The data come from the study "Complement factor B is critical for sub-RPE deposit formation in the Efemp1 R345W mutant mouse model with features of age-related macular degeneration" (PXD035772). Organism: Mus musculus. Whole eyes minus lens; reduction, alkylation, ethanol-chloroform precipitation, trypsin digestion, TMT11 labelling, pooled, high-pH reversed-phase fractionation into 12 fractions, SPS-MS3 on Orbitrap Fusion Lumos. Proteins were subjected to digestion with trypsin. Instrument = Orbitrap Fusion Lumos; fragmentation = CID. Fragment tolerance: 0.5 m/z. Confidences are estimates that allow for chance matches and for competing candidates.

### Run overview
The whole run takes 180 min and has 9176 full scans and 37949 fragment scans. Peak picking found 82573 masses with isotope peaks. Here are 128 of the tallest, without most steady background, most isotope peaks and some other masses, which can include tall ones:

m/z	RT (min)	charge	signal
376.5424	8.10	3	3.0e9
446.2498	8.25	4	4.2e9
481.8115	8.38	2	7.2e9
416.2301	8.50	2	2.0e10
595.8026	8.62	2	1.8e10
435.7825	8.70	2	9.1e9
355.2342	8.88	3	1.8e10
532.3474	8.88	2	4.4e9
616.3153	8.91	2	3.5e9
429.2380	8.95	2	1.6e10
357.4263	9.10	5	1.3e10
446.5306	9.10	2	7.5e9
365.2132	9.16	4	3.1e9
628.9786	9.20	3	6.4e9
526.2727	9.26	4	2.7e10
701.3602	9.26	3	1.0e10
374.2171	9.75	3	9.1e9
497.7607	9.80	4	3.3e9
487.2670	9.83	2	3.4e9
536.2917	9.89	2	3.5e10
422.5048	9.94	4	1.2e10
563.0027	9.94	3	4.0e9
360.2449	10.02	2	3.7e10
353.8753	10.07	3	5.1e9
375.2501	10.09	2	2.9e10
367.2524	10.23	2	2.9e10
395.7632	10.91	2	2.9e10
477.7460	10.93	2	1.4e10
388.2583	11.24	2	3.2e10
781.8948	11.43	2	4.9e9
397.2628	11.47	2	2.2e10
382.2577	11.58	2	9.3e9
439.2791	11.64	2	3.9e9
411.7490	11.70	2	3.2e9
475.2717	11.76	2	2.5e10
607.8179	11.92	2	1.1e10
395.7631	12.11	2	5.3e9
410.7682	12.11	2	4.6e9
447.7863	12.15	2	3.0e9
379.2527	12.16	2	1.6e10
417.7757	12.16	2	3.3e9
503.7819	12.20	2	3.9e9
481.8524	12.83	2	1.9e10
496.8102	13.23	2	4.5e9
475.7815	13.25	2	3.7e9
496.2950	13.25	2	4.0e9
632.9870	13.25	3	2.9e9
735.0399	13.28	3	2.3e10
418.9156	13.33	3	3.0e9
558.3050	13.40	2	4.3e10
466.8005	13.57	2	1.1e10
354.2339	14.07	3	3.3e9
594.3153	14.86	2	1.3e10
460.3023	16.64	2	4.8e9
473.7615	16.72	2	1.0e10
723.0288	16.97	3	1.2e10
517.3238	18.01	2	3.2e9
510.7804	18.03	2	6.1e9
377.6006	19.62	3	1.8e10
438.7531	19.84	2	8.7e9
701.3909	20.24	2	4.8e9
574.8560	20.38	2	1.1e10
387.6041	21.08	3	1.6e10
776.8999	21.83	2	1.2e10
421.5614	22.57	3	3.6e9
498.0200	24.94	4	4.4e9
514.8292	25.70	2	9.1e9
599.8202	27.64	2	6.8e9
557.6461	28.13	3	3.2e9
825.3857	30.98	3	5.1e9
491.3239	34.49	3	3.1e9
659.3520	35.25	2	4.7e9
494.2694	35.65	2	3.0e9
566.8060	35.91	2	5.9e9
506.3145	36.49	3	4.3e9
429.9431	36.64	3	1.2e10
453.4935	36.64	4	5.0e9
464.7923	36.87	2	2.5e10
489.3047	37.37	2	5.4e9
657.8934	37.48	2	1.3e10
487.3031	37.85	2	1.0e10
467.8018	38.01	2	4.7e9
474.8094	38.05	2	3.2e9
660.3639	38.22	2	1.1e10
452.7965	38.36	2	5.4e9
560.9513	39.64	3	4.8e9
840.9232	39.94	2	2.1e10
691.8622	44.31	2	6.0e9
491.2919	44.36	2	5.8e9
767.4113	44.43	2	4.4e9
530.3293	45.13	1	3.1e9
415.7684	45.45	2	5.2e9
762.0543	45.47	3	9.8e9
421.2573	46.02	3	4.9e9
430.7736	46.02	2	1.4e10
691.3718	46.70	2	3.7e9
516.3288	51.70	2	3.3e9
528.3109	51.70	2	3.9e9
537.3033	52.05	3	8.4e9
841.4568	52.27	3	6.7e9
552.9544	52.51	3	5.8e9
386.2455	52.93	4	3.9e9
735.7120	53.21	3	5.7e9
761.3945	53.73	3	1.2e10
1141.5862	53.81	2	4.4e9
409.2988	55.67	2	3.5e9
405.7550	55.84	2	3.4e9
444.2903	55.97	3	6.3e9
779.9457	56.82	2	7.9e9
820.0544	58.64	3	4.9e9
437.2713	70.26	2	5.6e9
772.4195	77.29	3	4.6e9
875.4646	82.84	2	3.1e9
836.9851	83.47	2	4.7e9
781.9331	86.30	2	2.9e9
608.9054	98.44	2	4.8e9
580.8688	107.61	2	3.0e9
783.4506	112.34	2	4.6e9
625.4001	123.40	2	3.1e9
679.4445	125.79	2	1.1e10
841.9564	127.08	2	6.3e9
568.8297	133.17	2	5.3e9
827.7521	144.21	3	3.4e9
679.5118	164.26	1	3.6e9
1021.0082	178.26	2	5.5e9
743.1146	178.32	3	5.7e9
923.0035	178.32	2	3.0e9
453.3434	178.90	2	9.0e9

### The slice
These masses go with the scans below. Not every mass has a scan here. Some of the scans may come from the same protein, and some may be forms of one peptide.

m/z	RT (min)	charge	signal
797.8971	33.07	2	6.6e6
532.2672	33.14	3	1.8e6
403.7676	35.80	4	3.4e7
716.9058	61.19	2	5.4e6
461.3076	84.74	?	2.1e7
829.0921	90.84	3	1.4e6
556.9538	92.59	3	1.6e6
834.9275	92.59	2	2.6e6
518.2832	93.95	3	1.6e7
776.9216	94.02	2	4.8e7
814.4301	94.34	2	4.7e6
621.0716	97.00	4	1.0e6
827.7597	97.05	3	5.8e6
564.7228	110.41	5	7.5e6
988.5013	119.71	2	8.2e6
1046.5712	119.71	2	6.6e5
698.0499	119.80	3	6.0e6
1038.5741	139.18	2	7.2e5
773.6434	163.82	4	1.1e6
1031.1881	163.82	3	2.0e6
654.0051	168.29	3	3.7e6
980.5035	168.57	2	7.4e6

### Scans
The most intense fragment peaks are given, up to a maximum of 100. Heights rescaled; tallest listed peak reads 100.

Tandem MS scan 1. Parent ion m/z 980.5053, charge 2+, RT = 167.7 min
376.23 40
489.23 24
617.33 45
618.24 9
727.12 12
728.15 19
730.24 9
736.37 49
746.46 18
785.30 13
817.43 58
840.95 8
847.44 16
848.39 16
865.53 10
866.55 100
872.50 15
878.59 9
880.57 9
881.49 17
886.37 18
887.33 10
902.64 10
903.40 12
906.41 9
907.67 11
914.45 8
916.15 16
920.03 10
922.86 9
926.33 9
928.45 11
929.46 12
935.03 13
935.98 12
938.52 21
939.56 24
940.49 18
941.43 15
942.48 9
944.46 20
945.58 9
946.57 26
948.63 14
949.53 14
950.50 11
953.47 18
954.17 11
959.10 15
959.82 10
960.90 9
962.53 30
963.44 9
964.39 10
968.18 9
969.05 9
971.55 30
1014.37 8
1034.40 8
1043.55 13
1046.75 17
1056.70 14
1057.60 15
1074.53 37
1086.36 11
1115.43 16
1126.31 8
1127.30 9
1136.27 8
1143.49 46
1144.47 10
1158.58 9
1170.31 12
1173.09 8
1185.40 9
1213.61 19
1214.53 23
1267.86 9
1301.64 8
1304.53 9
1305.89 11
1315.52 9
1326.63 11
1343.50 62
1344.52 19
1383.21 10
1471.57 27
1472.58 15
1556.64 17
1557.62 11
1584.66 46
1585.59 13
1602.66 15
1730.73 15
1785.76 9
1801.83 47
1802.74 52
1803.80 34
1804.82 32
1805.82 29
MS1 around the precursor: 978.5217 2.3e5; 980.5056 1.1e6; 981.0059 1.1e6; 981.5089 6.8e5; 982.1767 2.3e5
Identified fragments: y1 (376.23); y3 (617.33); y4 (746.46); y5 (817.43); y6 (946.57); y7 (1074.53); y12++ (866.55); b6 (730.24); b7 (886.37); b8 (1014.37); b9 (1143.49); b10 (1214.53); b11 (1343.50); b12 (1471.57); b13 (1584.66); y6-H2O (928.45); y6-NH3 (929.46); y8-NH3 (1213.61); y2 or b4 (489.23); y10++ or b12++ (736.37); precursor-H2O++ (971.55); y3 isotope (618.24); b7 isotope (887.33); b9 isotope (1144.47); b11 isotope (1344.52); b12 isotope (1472.58); b13 isotope (1585.59)
Call: [Acetyl]-GEMEQLRQEAEQLK[TMT6plex] [0.99]

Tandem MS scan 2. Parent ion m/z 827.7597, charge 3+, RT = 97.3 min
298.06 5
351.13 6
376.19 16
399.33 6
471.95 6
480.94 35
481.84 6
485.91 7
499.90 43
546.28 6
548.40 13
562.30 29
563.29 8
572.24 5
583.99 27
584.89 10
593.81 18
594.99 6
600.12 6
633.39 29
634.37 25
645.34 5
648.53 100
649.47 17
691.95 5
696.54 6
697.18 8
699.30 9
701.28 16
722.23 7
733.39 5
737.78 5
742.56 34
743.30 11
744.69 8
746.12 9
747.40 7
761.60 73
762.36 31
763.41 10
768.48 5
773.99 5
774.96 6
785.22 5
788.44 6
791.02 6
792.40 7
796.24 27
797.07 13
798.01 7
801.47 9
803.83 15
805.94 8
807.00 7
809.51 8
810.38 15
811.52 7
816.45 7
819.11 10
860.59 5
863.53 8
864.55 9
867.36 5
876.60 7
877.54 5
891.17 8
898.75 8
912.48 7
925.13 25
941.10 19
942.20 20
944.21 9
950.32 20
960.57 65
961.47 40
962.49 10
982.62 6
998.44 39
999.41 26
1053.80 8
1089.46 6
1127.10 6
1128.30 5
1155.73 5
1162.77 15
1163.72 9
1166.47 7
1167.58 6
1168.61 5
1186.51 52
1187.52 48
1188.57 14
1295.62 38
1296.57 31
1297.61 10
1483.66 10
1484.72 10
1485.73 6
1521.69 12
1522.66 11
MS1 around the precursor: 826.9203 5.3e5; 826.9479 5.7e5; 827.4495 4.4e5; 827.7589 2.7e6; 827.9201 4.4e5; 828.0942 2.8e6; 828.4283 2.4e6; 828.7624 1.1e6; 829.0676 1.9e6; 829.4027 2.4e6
Identified fragments: y1 (376.19); y2 (562.30); y3 (633.39); y4 (762.36); y5 (863.53); y6++ (480.94); y7 (1089.46); y8 (1186.51); y8++ (593.81); y11 (1483.66); y11++ (742.56); y14++ (891.17); b3 (572.24); b4 (701.28); b4++ (351.13); b7 (998.44); b7++ (499.90); b8++ (548.40); b9 (1166.47); b9++ (583.99); b10 (1295.62); b10++ (648.53); b12 (1521.69); b12++ (761.60); b13++ (810.38); b14++ (860.59); b15++ (925.13); y6 or b16++ (960.57); y2 isotope (563.29); y4 isotope (763.41); b7 isotope (999.41); b9 isotope (1167.58); y8 isotope (1187.52); b10 isotope (1296.57); y11 isotope (1484.72); b12 isotope (1522.66)
Call: [TMT6plex]-RGEEPAEPAEPEPTEAWK[TMT6plex] [0.99]

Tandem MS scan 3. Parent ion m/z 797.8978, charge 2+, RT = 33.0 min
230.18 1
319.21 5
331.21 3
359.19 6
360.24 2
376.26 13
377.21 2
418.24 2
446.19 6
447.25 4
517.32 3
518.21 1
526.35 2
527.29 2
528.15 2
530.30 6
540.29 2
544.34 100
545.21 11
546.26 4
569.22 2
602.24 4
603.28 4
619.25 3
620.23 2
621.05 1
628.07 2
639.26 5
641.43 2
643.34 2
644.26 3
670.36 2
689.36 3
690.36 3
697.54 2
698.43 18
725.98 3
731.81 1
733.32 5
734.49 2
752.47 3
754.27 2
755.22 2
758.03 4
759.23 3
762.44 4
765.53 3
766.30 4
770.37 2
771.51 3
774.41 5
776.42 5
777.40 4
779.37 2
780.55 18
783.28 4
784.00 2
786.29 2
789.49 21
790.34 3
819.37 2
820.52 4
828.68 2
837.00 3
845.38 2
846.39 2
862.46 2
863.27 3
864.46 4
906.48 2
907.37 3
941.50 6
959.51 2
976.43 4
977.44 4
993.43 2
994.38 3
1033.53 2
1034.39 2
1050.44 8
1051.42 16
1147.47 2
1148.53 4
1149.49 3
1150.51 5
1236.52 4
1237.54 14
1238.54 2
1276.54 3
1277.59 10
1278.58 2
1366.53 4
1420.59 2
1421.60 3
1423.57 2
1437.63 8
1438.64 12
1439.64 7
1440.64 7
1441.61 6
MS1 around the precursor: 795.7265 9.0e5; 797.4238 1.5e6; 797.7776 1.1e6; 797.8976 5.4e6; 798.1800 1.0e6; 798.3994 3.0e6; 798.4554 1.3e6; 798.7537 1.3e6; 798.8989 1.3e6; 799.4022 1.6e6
Identified fragments: y3 (319.21); y6 (619.25); y9 (906.48); y11 (1050.44); y13 (1236.52); b1 (359.19); b2 (446.19); b5 (689.36); b6 (776.42); b9 (1033.53); b11 (1276.54); b13 (1420.59); y5-H2O (544.34); b7-H2O (845.38); a1 (331.21); a2 (418.24); a3 (517.32); b1 isotope (360.24)
Call: [TMT6plex]-ESVGSSSLGNEGSR [0.99]

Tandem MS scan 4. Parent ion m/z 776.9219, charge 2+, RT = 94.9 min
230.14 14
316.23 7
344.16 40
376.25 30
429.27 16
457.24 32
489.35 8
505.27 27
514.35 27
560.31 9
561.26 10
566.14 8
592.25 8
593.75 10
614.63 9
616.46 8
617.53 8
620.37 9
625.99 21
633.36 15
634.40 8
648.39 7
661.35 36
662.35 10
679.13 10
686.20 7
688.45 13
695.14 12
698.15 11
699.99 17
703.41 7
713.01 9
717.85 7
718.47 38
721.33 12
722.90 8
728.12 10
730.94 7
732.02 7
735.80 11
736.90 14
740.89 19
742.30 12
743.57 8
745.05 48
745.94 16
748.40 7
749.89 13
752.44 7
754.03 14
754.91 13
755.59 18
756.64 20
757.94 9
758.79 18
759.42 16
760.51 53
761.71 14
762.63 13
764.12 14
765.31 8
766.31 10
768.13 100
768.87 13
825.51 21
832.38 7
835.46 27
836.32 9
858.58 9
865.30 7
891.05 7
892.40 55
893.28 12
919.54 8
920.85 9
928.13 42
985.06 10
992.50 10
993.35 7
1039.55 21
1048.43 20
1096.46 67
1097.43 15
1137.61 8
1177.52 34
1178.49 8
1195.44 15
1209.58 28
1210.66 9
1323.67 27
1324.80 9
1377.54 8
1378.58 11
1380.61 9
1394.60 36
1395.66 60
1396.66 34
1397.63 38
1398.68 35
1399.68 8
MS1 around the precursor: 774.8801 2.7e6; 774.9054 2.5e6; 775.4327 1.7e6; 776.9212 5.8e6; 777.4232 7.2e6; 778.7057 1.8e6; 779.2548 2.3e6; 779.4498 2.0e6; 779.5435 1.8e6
Identified fragments: y1 (376.25); y2 (505.27); y4 (721.33); y6 (835.46); y7 (892.40); y8 (1039.55); y9 (1096.46); y10 (1209.58); b1 (344.16); b2 (457.24); b3 (514.35); b4 (661.35); b5 (718.47); b7 (832.38); b8 (919.54); b9 (1048.43); b10 (1177.52); y3-H2O (616.46); y4-H2O (703.41); a1 (316.23); a2 (429.27); a4 (633.36); precursor-H2O++ (768.13); b4 isotope (662.35); y6 isotope (836.32); y7 isotope (893.28); y9 isotope (1097.43); b10 isotope (1178.49); y10 isotope (1210.66)
Call: [TMT6plex]-NLGFGGGSEEK[TMT6plex] [0.99]

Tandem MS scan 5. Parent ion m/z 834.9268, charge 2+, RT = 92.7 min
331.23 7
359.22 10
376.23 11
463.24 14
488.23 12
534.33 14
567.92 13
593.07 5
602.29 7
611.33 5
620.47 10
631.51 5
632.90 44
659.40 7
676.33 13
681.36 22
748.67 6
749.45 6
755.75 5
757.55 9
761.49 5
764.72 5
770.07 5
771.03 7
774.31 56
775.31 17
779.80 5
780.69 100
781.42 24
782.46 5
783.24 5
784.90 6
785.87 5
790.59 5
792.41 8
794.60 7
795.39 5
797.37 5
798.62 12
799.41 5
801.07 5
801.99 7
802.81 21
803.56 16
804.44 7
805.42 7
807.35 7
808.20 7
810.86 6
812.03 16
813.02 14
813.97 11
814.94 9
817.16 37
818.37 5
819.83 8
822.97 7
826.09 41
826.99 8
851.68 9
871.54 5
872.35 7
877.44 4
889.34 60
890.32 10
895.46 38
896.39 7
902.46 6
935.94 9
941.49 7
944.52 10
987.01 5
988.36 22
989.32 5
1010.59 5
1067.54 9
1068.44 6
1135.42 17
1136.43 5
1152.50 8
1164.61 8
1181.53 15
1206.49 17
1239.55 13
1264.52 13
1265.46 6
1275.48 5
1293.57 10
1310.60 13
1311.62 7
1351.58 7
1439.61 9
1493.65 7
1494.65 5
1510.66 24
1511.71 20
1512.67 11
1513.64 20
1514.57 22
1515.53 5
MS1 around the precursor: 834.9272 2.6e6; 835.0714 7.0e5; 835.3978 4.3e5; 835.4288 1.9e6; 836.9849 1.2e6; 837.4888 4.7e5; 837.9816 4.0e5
Identified fragments: y1 (376.23); y2 (463.24); y3 (534.33); y4 (681.36); y6 (895.46); y7 (1010.59); y8 (1067.54); y9 (1181.53); y10 (1310.60); b2 (488.23); b3 (602.29); b4 (659.40); b5 (774.31); b6 (889.34); b7 (988.36); b8 (1135.42); b9 (1206.49); b10 (1293.57); y6-H2O (877.44); y9-NH3 (1164.61); b6-NH3 (872.35); b10-H2O (1275.48); a1 (331.23); b1 or y1-NH3 (359.22); precursor-H2O++ (826.09); b5 isotope (775.31); b6 isotope (890.32); y6 isotope (896.39); b7 isotope (989.32); y8 isotope (1068.44); b8 isotope (1136.43); y10 isotope (1311.62)
Call: [TMT6plex]-EENGDDVFASK[TMT6plex] [0.99]

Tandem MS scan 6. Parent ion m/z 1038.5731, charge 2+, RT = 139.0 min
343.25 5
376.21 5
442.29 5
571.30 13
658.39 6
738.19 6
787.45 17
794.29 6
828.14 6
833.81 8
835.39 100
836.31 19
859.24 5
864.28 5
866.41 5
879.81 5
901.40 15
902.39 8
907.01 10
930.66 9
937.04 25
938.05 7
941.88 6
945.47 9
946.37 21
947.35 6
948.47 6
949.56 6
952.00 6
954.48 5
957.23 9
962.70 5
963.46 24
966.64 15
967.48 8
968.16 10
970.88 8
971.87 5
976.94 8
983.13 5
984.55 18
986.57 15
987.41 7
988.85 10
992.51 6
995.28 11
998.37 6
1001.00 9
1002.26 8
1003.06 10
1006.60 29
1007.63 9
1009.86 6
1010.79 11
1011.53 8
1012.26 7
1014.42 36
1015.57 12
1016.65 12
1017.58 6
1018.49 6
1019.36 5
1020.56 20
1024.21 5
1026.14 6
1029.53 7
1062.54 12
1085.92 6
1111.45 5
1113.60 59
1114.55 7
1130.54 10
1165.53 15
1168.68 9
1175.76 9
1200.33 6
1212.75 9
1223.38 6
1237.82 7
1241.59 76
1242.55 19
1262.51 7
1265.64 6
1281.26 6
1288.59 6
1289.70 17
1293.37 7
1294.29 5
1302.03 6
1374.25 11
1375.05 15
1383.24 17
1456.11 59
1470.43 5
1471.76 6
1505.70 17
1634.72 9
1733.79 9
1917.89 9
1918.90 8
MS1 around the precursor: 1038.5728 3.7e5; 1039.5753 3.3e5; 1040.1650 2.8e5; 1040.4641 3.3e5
Identified fragments: y1 (376.21); y6 (835.39); y7 (963.46); y8 (1062.54); y9 (1175.76); y11 (1289.70); y13 (1505.70); y14 (1634.72); y15 (1733.79); b1 (343.25); b2 (442.29); b3 (571.30); b4 (658.39); b5 (787.45); b7 (901.40); b8 (1014.42); b9 (1113.60); b10 (1241.59); y7-H2O (945.47); y7-NH3 (946.37); precursor-H2O++ (1029.53); y6 isotope (836.31); b7 isotope (902.39); y7-NH3 isotope (947.35); b8 isotope (1015.57); b9 isotope (1114.55); b10 isotope (1242.55)
Call: [TMT6plex]-LVESEGGLVQPGSSMK[TMT6plex] [0.99]

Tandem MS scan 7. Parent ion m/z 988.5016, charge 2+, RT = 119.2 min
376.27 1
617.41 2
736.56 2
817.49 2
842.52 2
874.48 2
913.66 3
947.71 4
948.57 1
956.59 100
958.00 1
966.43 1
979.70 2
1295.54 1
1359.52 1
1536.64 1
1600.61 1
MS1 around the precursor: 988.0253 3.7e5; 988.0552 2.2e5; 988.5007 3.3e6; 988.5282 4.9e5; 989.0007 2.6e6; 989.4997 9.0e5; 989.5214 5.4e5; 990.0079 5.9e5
Compared with scan 1, this peptide measures about 15.99 Da heavier. The peaks in common include scan 1's y3 and y5. Shifted by that mass: that scan's b11 to 1359.52.
Identified fragments: y3 (617.41); y5 (817.49); b11 (1359.52)
Call: [Acetyl]-GEM[Oxidation]EQLRQEAEQLK[TMT6plex] [0.90]

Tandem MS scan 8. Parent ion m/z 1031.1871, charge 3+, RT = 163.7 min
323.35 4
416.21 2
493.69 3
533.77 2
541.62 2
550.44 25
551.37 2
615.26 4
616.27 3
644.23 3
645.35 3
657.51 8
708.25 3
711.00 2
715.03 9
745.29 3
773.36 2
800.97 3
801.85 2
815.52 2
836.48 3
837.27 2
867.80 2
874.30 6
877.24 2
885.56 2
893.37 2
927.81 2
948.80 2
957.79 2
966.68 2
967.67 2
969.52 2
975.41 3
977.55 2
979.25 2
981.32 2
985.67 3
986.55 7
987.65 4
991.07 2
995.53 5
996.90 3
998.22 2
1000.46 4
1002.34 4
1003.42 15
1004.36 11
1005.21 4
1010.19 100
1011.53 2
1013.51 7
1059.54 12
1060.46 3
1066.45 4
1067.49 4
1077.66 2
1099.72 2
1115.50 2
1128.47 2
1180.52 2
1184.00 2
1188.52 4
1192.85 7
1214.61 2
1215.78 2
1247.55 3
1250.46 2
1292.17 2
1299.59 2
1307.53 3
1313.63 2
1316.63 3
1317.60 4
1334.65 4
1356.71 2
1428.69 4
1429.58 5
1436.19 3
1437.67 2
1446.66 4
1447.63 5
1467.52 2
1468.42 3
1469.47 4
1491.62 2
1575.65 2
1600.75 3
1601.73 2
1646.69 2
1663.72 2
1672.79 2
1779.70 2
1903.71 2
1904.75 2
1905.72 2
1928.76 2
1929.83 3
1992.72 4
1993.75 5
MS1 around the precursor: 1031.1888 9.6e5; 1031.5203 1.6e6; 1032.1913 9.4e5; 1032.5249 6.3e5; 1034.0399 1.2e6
Identified fragments: y3 (645.35); y3++ (323.35); y6 (986.55); y6++ (493.69); y7++ (550.44); y8 (1214.61); y10 (1428.69); y10++ (715.03); y12 (1600.75); y12++ (800.97); y13++ (836.48); y16++ (1013.51); y19++ (1192.85); b4 (708.25); b7 (1066.45); b9 (1307.53); b11 (1491.62); b13 (1663.72); b16 (1992.72); b16++ (996.90); y6-NH3 (969.52); b13-NH3 (1646.69); y6 isotope (987.65); y8 isotope (1215.78); y10 isotope (1429.58); y12 isotope (1601.73); b16 isotope (1993.75)
Call: [TMT6plex]-SEM[Oxidation]DETQIQLAGDDVDLPEDLRK[TMT6plex] [0.99]

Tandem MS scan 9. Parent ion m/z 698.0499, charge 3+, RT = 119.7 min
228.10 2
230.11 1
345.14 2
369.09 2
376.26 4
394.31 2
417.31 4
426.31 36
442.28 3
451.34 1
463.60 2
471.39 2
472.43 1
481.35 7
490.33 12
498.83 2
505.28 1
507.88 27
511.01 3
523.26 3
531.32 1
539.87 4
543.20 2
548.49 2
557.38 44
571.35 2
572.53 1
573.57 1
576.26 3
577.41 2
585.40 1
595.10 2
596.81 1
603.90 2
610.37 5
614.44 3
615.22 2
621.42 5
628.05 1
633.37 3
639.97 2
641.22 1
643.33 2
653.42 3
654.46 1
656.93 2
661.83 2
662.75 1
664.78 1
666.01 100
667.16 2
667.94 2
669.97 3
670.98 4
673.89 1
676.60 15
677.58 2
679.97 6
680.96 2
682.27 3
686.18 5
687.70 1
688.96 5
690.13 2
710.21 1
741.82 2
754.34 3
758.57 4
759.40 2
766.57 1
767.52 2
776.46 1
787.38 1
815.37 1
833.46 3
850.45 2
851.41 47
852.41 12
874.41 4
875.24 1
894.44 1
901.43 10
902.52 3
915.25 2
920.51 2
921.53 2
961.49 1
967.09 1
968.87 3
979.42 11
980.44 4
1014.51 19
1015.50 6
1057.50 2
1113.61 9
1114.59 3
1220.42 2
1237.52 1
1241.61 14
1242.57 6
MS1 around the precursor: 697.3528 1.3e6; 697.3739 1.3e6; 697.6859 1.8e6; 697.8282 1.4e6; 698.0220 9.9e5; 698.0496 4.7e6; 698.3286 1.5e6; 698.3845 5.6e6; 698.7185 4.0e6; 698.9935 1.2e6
Relative to scan 6, the neutral mass is about 16.00 Da heavier. Recurring here: that scan's b2, b7, b8, b9, b10 and y1. Moved by the same mass: scan 6's y6 to 851.41, y7 to 979.42.
Identified fragments: y1 (376.26); y2 (523.26); y3 (610.37); y5 (754.34); y6 (851.41); y6++ (426.31); y7 (979.42); y7++ (490.33); y8++ (539.87); y11++ (653.42); b2 (442.28); b7 (901.43); b8 (1014.51); b8++ (507.88); b9 (1113.61); b9++ (557.38); b10 (1241.61); b10++ (621.42); b11++ (669.97); b13++ (741.82); y6-H2O (833.46); y6 isotope (852.41); b7 isotope (902.52); y7 isotope (980.44); b8 isotope (1015.50); b9 isotope (1114.59); b10 isotope (1242.57)
Call: [TMT6plex]-LVESEGGLVQPGSSM[Oxidation]K[TMT6plex] [0.99]

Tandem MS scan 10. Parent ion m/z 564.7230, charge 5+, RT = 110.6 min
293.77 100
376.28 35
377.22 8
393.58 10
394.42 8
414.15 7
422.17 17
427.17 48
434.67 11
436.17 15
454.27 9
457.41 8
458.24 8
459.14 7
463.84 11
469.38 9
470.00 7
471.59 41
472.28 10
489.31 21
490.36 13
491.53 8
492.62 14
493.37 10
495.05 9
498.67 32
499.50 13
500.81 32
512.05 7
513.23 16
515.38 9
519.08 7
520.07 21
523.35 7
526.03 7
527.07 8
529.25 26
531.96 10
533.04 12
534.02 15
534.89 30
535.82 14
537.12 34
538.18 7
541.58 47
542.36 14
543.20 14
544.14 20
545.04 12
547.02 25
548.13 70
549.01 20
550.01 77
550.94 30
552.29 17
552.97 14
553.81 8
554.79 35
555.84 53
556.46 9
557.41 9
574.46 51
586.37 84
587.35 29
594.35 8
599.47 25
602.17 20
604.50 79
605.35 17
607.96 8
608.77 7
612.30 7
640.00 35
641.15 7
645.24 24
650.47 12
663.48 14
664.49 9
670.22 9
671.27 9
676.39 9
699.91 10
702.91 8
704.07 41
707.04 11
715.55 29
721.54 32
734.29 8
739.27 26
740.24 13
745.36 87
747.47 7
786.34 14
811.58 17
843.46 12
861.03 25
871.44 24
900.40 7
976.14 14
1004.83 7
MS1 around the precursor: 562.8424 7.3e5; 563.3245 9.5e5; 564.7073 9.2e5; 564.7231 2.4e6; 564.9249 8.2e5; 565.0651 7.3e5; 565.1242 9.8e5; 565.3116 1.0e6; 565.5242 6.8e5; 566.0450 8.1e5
Identified fragments: y1 (376.28); y2 (489.31); y3 (586.37); y3++ (293.77); y9++ (550.01); y12++ (707.04); b2 (414.15); b7++ (463.84); b9++ (548.13); b10++ (604.50); b11++ (640.00); b12++ (704.07); b13++ (747.47); b15++ (861.03); b17++ (976.14); b18++ (1004.83); y6 or b14++ (811.58); y1 isotope (377.22); y3 isotope (587.35)
Call: [TMT6plex]-SPRPTSAPAIAQSQVTEGPGAPIK[TMT6plex] picked at isotope +1 [0.99]

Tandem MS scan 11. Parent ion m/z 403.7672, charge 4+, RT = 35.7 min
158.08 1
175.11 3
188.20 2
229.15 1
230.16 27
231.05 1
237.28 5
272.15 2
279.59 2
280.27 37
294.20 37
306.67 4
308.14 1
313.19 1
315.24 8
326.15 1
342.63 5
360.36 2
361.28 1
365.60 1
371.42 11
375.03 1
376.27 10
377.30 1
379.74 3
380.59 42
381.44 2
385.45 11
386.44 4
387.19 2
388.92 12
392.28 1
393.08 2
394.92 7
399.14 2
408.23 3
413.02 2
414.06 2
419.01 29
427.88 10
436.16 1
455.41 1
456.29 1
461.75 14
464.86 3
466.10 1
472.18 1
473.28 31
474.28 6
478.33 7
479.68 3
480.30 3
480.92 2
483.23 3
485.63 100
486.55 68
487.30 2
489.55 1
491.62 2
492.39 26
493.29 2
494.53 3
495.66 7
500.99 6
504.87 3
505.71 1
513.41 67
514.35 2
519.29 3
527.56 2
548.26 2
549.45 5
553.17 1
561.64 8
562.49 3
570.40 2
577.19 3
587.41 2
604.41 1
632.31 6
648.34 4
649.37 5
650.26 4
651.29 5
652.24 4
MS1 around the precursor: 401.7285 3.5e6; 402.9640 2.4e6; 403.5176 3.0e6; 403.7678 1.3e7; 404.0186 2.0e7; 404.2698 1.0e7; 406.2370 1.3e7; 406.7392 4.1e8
Identified fragments: y1 (376.27); y2 (473.28); y4++ (379.74); y5++ (408.23); y6++ (464.86); y7++ (513.41); b1++ (294.20); b4++ (427.88); b5++ (492.39); b6+++ (380.59); b4-H2O++ (419.01); b6-H2O++ (561.64); y1 isotope (377.30); y2 isotope (474.28)
Call: [TMT6plex]-K[TMT6plex]PLGERPK[TMT6plex] [0.98]

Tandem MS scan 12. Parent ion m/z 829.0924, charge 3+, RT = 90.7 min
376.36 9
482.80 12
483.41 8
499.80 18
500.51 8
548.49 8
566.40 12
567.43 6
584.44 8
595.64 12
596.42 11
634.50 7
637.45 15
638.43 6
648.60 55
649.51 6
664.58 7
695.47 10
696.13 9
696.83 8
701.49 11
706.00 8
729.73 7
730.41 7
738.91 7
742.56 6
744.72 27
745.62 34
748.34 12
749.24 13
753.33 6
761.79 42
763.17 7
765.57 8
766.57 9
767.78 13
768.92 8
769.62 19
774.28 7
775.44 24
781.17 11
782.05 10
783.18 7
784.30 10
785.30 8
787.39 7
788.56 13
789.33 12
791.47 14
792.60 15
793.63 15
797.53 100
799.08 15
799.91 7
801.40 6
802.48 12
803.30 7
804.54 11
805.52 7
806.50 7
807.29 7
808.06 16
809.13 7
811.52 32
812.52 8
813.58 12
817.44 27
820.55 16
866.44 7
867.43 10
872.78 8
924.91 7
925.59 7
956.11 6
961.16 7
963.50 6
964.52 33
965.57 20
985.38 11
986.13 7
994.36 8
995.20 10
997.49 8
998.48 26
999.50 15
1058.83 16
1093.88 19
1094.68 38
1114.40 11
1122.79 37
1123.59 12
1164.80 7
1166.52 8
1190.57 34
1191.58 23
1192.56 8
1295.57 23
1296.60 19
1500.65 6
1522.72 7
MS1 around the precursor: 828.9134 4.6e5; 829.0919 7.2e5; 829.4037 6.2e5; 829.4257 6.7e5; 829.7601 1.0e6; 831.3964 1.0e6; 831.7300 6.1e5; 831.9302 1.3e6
Compared with scan 2, this peptide measures about 4.00 Da heavier. Recurring here: scan 2's b7, b7++, b9, b10, b10++, b12++, b15++ and y1. Shifted by that mass, divided by the ion's charge: scan 2's y2 to 566.40, y3 to 637.45, y5 to 867.43, y6++ to 482.80, y8 to 1190.57.
Identified fragments: y1 (376.36); y2 (566.40); y3 (637.45); y5 (867.43); y6 (964.52); y6++ (482.80); y8 (1190.57); y10++ (696.13); y11++ (744.72); b4 (701.49); b7 (998.48); b7++ (499.80); b9 (1166.52); b10 (1295.57); b10++ (648.60); b11++ (696.83); b12++ (761.79); b15++ (924.91); y3 isotope (638.43); y6 isotope (965.57); b7 isotope (999.50); y8 isotope (1191.58); b10 isotope (1296.60)
Call: [TMT6plex]-RGEEPAEPAEPEPTEAW[Trp->Kynurenin]K[TMT6plex] [0.90]

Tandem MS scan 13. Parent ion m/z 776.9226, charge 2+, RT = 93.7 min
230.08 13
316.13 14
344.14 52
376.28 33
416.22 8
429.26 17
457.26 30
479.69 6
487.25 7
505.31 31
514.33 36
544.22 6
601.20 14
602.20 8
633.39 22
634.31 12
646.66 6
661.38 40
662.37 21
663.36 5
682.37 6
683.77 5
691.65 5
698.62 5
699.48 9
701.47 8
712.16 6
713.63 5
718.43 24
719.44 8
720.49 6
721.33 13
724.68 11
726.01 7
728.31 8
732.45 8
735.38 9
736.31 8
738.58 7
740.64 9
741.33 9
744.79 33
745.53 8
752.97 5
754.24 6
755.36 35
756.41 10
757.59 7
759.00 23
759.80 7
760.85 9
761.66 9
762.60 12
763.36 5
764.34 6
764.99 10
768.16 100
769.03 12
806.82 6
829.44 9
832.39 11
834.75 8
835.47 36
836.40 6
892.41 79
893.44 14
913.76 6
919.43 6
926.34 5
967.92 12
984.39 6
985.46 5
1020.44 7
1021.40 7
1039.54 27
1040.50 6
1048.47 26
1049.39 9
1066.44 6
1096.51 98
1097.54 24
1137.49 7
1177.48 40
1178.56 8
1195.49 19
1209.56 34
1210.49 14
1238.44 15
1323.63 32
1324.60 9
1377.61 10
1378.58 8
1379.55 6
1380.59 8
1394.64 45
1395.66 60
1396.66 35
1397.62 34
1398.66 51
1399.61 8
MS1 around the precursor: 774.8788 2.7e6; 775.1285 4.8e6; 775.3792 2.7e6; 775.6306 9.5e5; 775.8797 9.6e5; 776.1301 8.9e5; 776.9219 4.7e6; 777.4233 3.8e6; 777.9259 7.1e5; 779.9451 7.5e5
The same precursor as scan 4. The peaks in common include that scan's y1, y2, y4, y6, y7, y8, y9 and y10.
Identified fragments: y1 (376.28); y2 (505.31); y3 (634.31); y4 (721.33); y6 (835.47); y7 (892.41); y8 (1039.54); y9 (1096.51); y10 (1209.56); b1 (344.14); b2 (457.26); b3 (514.33); b4 (661.38); b5 (718.43); b7 (832.39); b8 (919.43); b9 (1048.47); b10 (1177.48); y2-H2O (487.25); b5-NH3 (701.47); a1 (316.13); a2 (429.26); a4 (633.39); precursor-H2O++ (768.16); b4 isotope (662.37); b5 isotope (719.44); y6 isotope (836.40); y7 isotope (893.44); y8 isotope (1040.50); b9 isotope (1049.39); y9 isotope (1097.54); b10 isotope (1178.56); y10 isotope (1210.49)
Call: [TMT6plex]-NLGFGGGSEEK[TMT6plex] [0.99]

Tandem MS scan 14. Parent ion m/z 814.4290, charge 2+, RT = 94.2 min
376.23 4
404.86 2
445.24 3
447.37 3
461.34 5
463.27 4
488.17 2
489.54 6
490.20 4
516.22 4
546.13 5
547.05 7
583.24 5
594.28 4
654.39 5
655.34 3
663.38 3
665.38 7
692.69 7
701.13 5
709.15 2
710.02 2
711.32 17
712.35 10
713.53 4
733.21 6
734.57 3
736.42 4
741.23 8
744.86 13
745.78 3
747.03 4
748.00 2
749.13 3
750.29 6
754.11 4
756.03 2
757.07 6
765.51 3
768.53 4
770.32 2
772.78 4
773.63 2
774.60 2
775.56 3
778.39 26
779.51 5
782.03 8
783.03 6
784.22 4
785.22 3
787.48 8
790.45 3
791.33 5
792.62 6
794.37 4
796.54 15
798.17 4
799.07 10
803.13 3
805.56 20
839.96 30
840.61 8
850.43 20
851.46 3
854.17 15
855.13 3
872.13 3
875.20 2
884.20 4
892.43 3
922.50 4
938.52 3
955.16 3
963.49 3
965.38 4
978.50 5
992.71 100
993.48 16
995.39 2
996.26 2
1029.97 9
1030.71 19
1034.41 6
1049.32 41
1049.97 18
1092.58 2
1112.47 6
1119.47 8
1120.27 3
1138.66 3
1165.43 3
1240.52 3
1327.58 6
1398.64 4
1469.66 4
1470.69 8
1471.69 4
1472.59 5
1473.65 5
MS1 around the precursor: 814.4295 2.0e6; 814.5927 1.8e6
Identified fragments: y1 (376.23); y2 (463.27); y3 (594.28); y4 (665.38); y5 (736.42); y6 (850.43); y8 (1112.47); y10 (1240.52); y11 (1327.58); b4 (516.22); b5 (663.38); b6 (778.39); b7 (892.43); b8 (963.49); b9 (1034.41); precursor-H2O++ (805.56); b6 isotope (779.51); y6 isotope (851.46)
Call: [TMT6plex]-ASGAFDNAAMSK[TMT6plex] [0.90]

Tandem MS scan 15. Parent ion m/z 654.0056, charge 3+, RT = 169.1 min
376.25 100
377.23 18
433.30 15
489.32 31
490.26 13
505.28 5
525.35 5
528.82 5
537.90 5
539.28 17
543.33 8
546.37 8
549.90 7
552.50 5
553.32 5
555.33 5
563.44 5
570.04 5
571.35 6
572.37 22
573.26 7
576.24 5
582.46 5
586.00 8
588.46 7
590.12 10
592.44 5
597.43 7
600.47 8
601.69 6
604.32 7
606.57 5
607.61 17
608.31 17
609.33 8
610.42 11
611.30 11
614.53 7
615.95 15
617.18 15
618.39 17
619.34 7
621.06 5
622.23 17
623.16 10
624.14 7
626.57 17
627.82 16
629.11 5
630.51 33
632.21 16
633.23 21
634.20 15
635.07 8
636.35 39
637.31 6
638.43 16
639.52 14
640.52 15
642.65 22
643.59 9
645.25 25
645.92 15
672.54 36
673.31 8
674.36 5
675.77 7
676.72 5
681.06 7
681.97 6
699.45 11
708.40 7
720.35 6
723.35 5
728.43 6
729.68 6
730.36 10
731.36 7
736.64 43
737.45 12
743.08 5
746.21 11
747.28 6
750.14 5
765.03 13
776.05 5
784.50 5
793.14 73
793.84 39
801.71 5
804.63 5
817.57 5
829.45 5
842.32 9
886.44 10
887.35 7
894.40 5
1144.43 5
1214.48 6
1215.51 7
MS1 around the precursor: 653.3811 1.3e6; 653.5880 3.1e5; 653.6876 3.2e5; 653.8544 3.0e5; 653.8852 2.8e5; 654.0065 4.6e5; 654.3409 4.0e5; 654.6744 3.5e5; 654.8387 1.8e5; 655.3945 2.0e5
The same neutral mass as scan 1, at another charge. Shared peaks include scan 1's b6, b7, b10, y1 and y5.
Identified fragments: y1 (376.25); y2 (489.32); y5 (817.57); y7++ (537.90); y8++ (615.95); b5 (617.18); b6 (730.36); b7 (886.44); b9++ (572.37); b10 (1214.48); b13++ (793.14); y4-H2O (728.43); y9++ or b11++ (672.54); y10++ or b12++ (736.64); y1 isotope (377.23); y2 isotope (490.26); b7 isotope (887.35)
Call: [Acetyl]-GEMEQLRQEAEQLK[TMT6plex] [0.99]

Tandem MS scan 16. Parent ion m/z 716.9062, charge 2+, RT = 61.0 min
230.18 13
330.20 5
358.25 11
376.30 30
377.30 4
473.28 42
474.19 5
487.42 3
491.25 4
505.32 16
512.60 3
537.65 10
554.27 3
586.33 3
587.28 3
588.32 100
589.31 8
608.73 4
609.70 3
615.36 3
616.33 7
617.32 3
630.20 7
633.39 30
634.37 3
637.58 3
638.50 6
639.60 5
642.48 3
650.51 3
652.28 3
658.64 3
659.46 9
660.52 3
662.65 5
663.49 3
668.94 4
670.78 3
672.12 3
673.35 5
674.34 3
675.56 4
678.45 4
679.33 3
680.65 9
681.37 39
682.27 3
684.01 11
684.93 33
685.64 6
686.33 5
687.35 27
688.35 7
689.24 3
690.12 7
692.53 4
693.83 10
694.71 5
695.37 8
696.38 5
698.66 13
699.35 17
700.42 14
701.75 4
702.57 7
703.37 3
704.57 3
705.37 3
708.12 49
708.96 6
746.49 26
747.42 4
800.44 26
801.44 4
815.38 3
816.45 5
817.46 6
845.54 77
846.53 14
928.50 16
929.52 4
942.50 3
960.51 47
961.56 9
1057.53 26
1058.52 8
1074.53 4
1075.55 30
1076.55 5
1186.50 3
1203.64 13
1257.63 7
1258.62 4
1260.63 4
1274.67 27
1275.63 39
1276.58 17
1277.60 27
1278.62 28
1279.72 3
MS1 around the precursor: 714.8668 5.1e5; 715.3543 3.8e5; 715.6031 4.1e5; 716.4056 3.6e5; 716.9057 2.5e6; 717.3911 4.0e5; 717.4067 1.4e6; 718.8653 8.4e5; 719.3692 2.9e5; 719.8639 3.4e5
Identified fragments: y1 (376.30); y2 (505.32); y3 (633.39); y4 (746.49); y5 (845.54); y6 (960.51); y7 (1075.55); b1 (358.25); b2 (473.28); b3 (588.32); b4 (687.35); b5 (800.44); b6 (928.50); b7 (1057.53); y3-H2O (615.36); y3-NH3 (616.33); y6-H2O (942.50); a1 (330.20); precursor-H2O++ (708.12); y1 isotope (377.30); b2 isotope (474.19); b3 isotope (589.31); y3-NH3 isotope (617.32); y3 isotope (634.37); b4 isotope (688.35); y4 isotope (747.42); b5 isotope (801.44); y5 isotope (846.53); b6 isotope (929.52); y6 isotope (961.56); y7 isotope (1076.55)
Call: [TMT6plex]-QDDVIQEK[TMT6plex] [0.99]

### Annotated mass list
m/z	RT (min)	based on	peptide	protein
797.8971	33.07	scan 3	[TMT6plex]-ESVGSSSLGNEGSR	Otud7b
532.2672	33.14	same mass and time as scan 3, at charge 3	[TMT6plex]-ESVGSSSLGNEGSR	Otud7b
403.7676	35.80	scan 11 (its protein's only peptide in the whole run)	[TMT6plex]-K[TMT6plex]PLGERPK[TMT6plex]	Larp7 (rests on one peptide)
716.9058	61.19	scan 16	[TMT6plex]-QDDVIQEK[TMT6plex]	Otud7b
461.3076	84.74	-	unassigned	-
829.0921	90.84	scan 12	[TMT6plex]-RGEEPAEPAEPEPTEAW[Trp->Kynurenin]K[TMT6plex]	Epb41
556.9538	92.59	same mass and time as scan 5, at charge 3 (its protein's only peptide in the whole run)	[TMT6plex]-EENGDDVFASK[TMT6plex]	Rcsd1 (rests on one peptide)
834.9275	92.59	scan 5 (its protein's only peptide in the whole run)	[TMT6plex]-EENGDDVFASK[TMT6plex]	Rcsd1 (rests on one peptide)
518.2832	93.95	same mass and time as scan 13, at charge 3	[TMT6plex]-NLGFGGGSEEK[TMT6plex]	Cplx4
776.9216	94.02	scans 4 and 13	[TMT6plex]-NLGFGGGSEEK[TMT6plex]	Cplx4
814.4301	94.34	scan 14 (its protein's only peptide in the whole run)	[TMT6plex]-ASGAFDNAAMSK[TMT6plex]	Slc34a2 (rests on one peptide)
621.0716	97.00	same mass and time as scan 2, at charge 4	[TMT6plex]-RGEEPAEPAEPEPTEAWK[TMT6plex]	Epb41
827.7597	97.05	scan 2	[TMT6plex]-RGEEPAEPAEPEPTEAWK[TMT6plex]	Epb41
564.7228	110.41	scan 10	[TMT6plex]-SPRPTSAPAIAQSQVTEGPGAPIK[TMT6plex] picked at isotope +1	Epb41
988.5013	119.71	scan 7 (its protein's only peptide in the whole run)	[Acetyl]-GEM[Oxidation]EQLRQEAEQLK[TMT6plex]	Gnb3 (rests on one peptide)
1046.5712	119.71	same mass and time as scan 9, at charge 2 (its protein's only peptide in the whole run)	[TMT6plex]-LVESEGGLVQPGSSM[Oxidation]K[TMT6plex]	Ighv5-16 (rests on one peptide)
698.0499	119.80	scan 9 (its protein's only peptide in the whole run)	[TMT6plex]-LVESEGGLVQPGSSM[Oxidation]K[TMT6plex]	Ighv5-16 (rests on one peptide)
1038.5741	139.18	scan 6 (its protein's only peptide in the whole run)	[TMT6plex]-LVESEGGLVQPGSSMK[TMT6plex]	Ighv5-16 (rests on one peptide)
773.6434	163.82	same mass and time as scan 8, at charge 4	[TMT6plex]-SEM[Oxidation]DETQIQLAGDDVDLPEDLRK[TMT6plex]	Cplx4
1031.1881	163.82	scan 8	[TMT6plex]-SEM[Oxidation]DETQIQLAGDDVDLPEDLRK[TMT6plex]	Cplx4
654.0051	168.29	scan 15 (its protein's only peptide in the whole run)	[Acetyl]-GEMEQLRQEAEQLK[TMT6plex]	Gnb3 (rests on one peptide)
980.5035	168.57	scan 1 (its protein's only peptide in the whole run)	[Acetyl]-GEMEQLRQEAEQLK[TMT6plex]	Gnb3 (rests on one peptide)

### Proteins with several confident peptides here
- Scans 2, 10 and 12: 2 peptides of Protein 4.1 (Epb41, P48193). These scans cover residues 556-579 and 592-609 of its 858 residues.
- Scans 3 and 16: 2 peptides of OTU domain-containing protein 7B (Otud7b, B2RUR8). These scans cover residues 86-93 and 470-483 of its 840 residues.
- Scans 4, 8 and 13: 2 peptides of Complexin-4 (Cplx4, Q80WM3). These scans cover residues 15-25 and 86-108 of its 160 residues.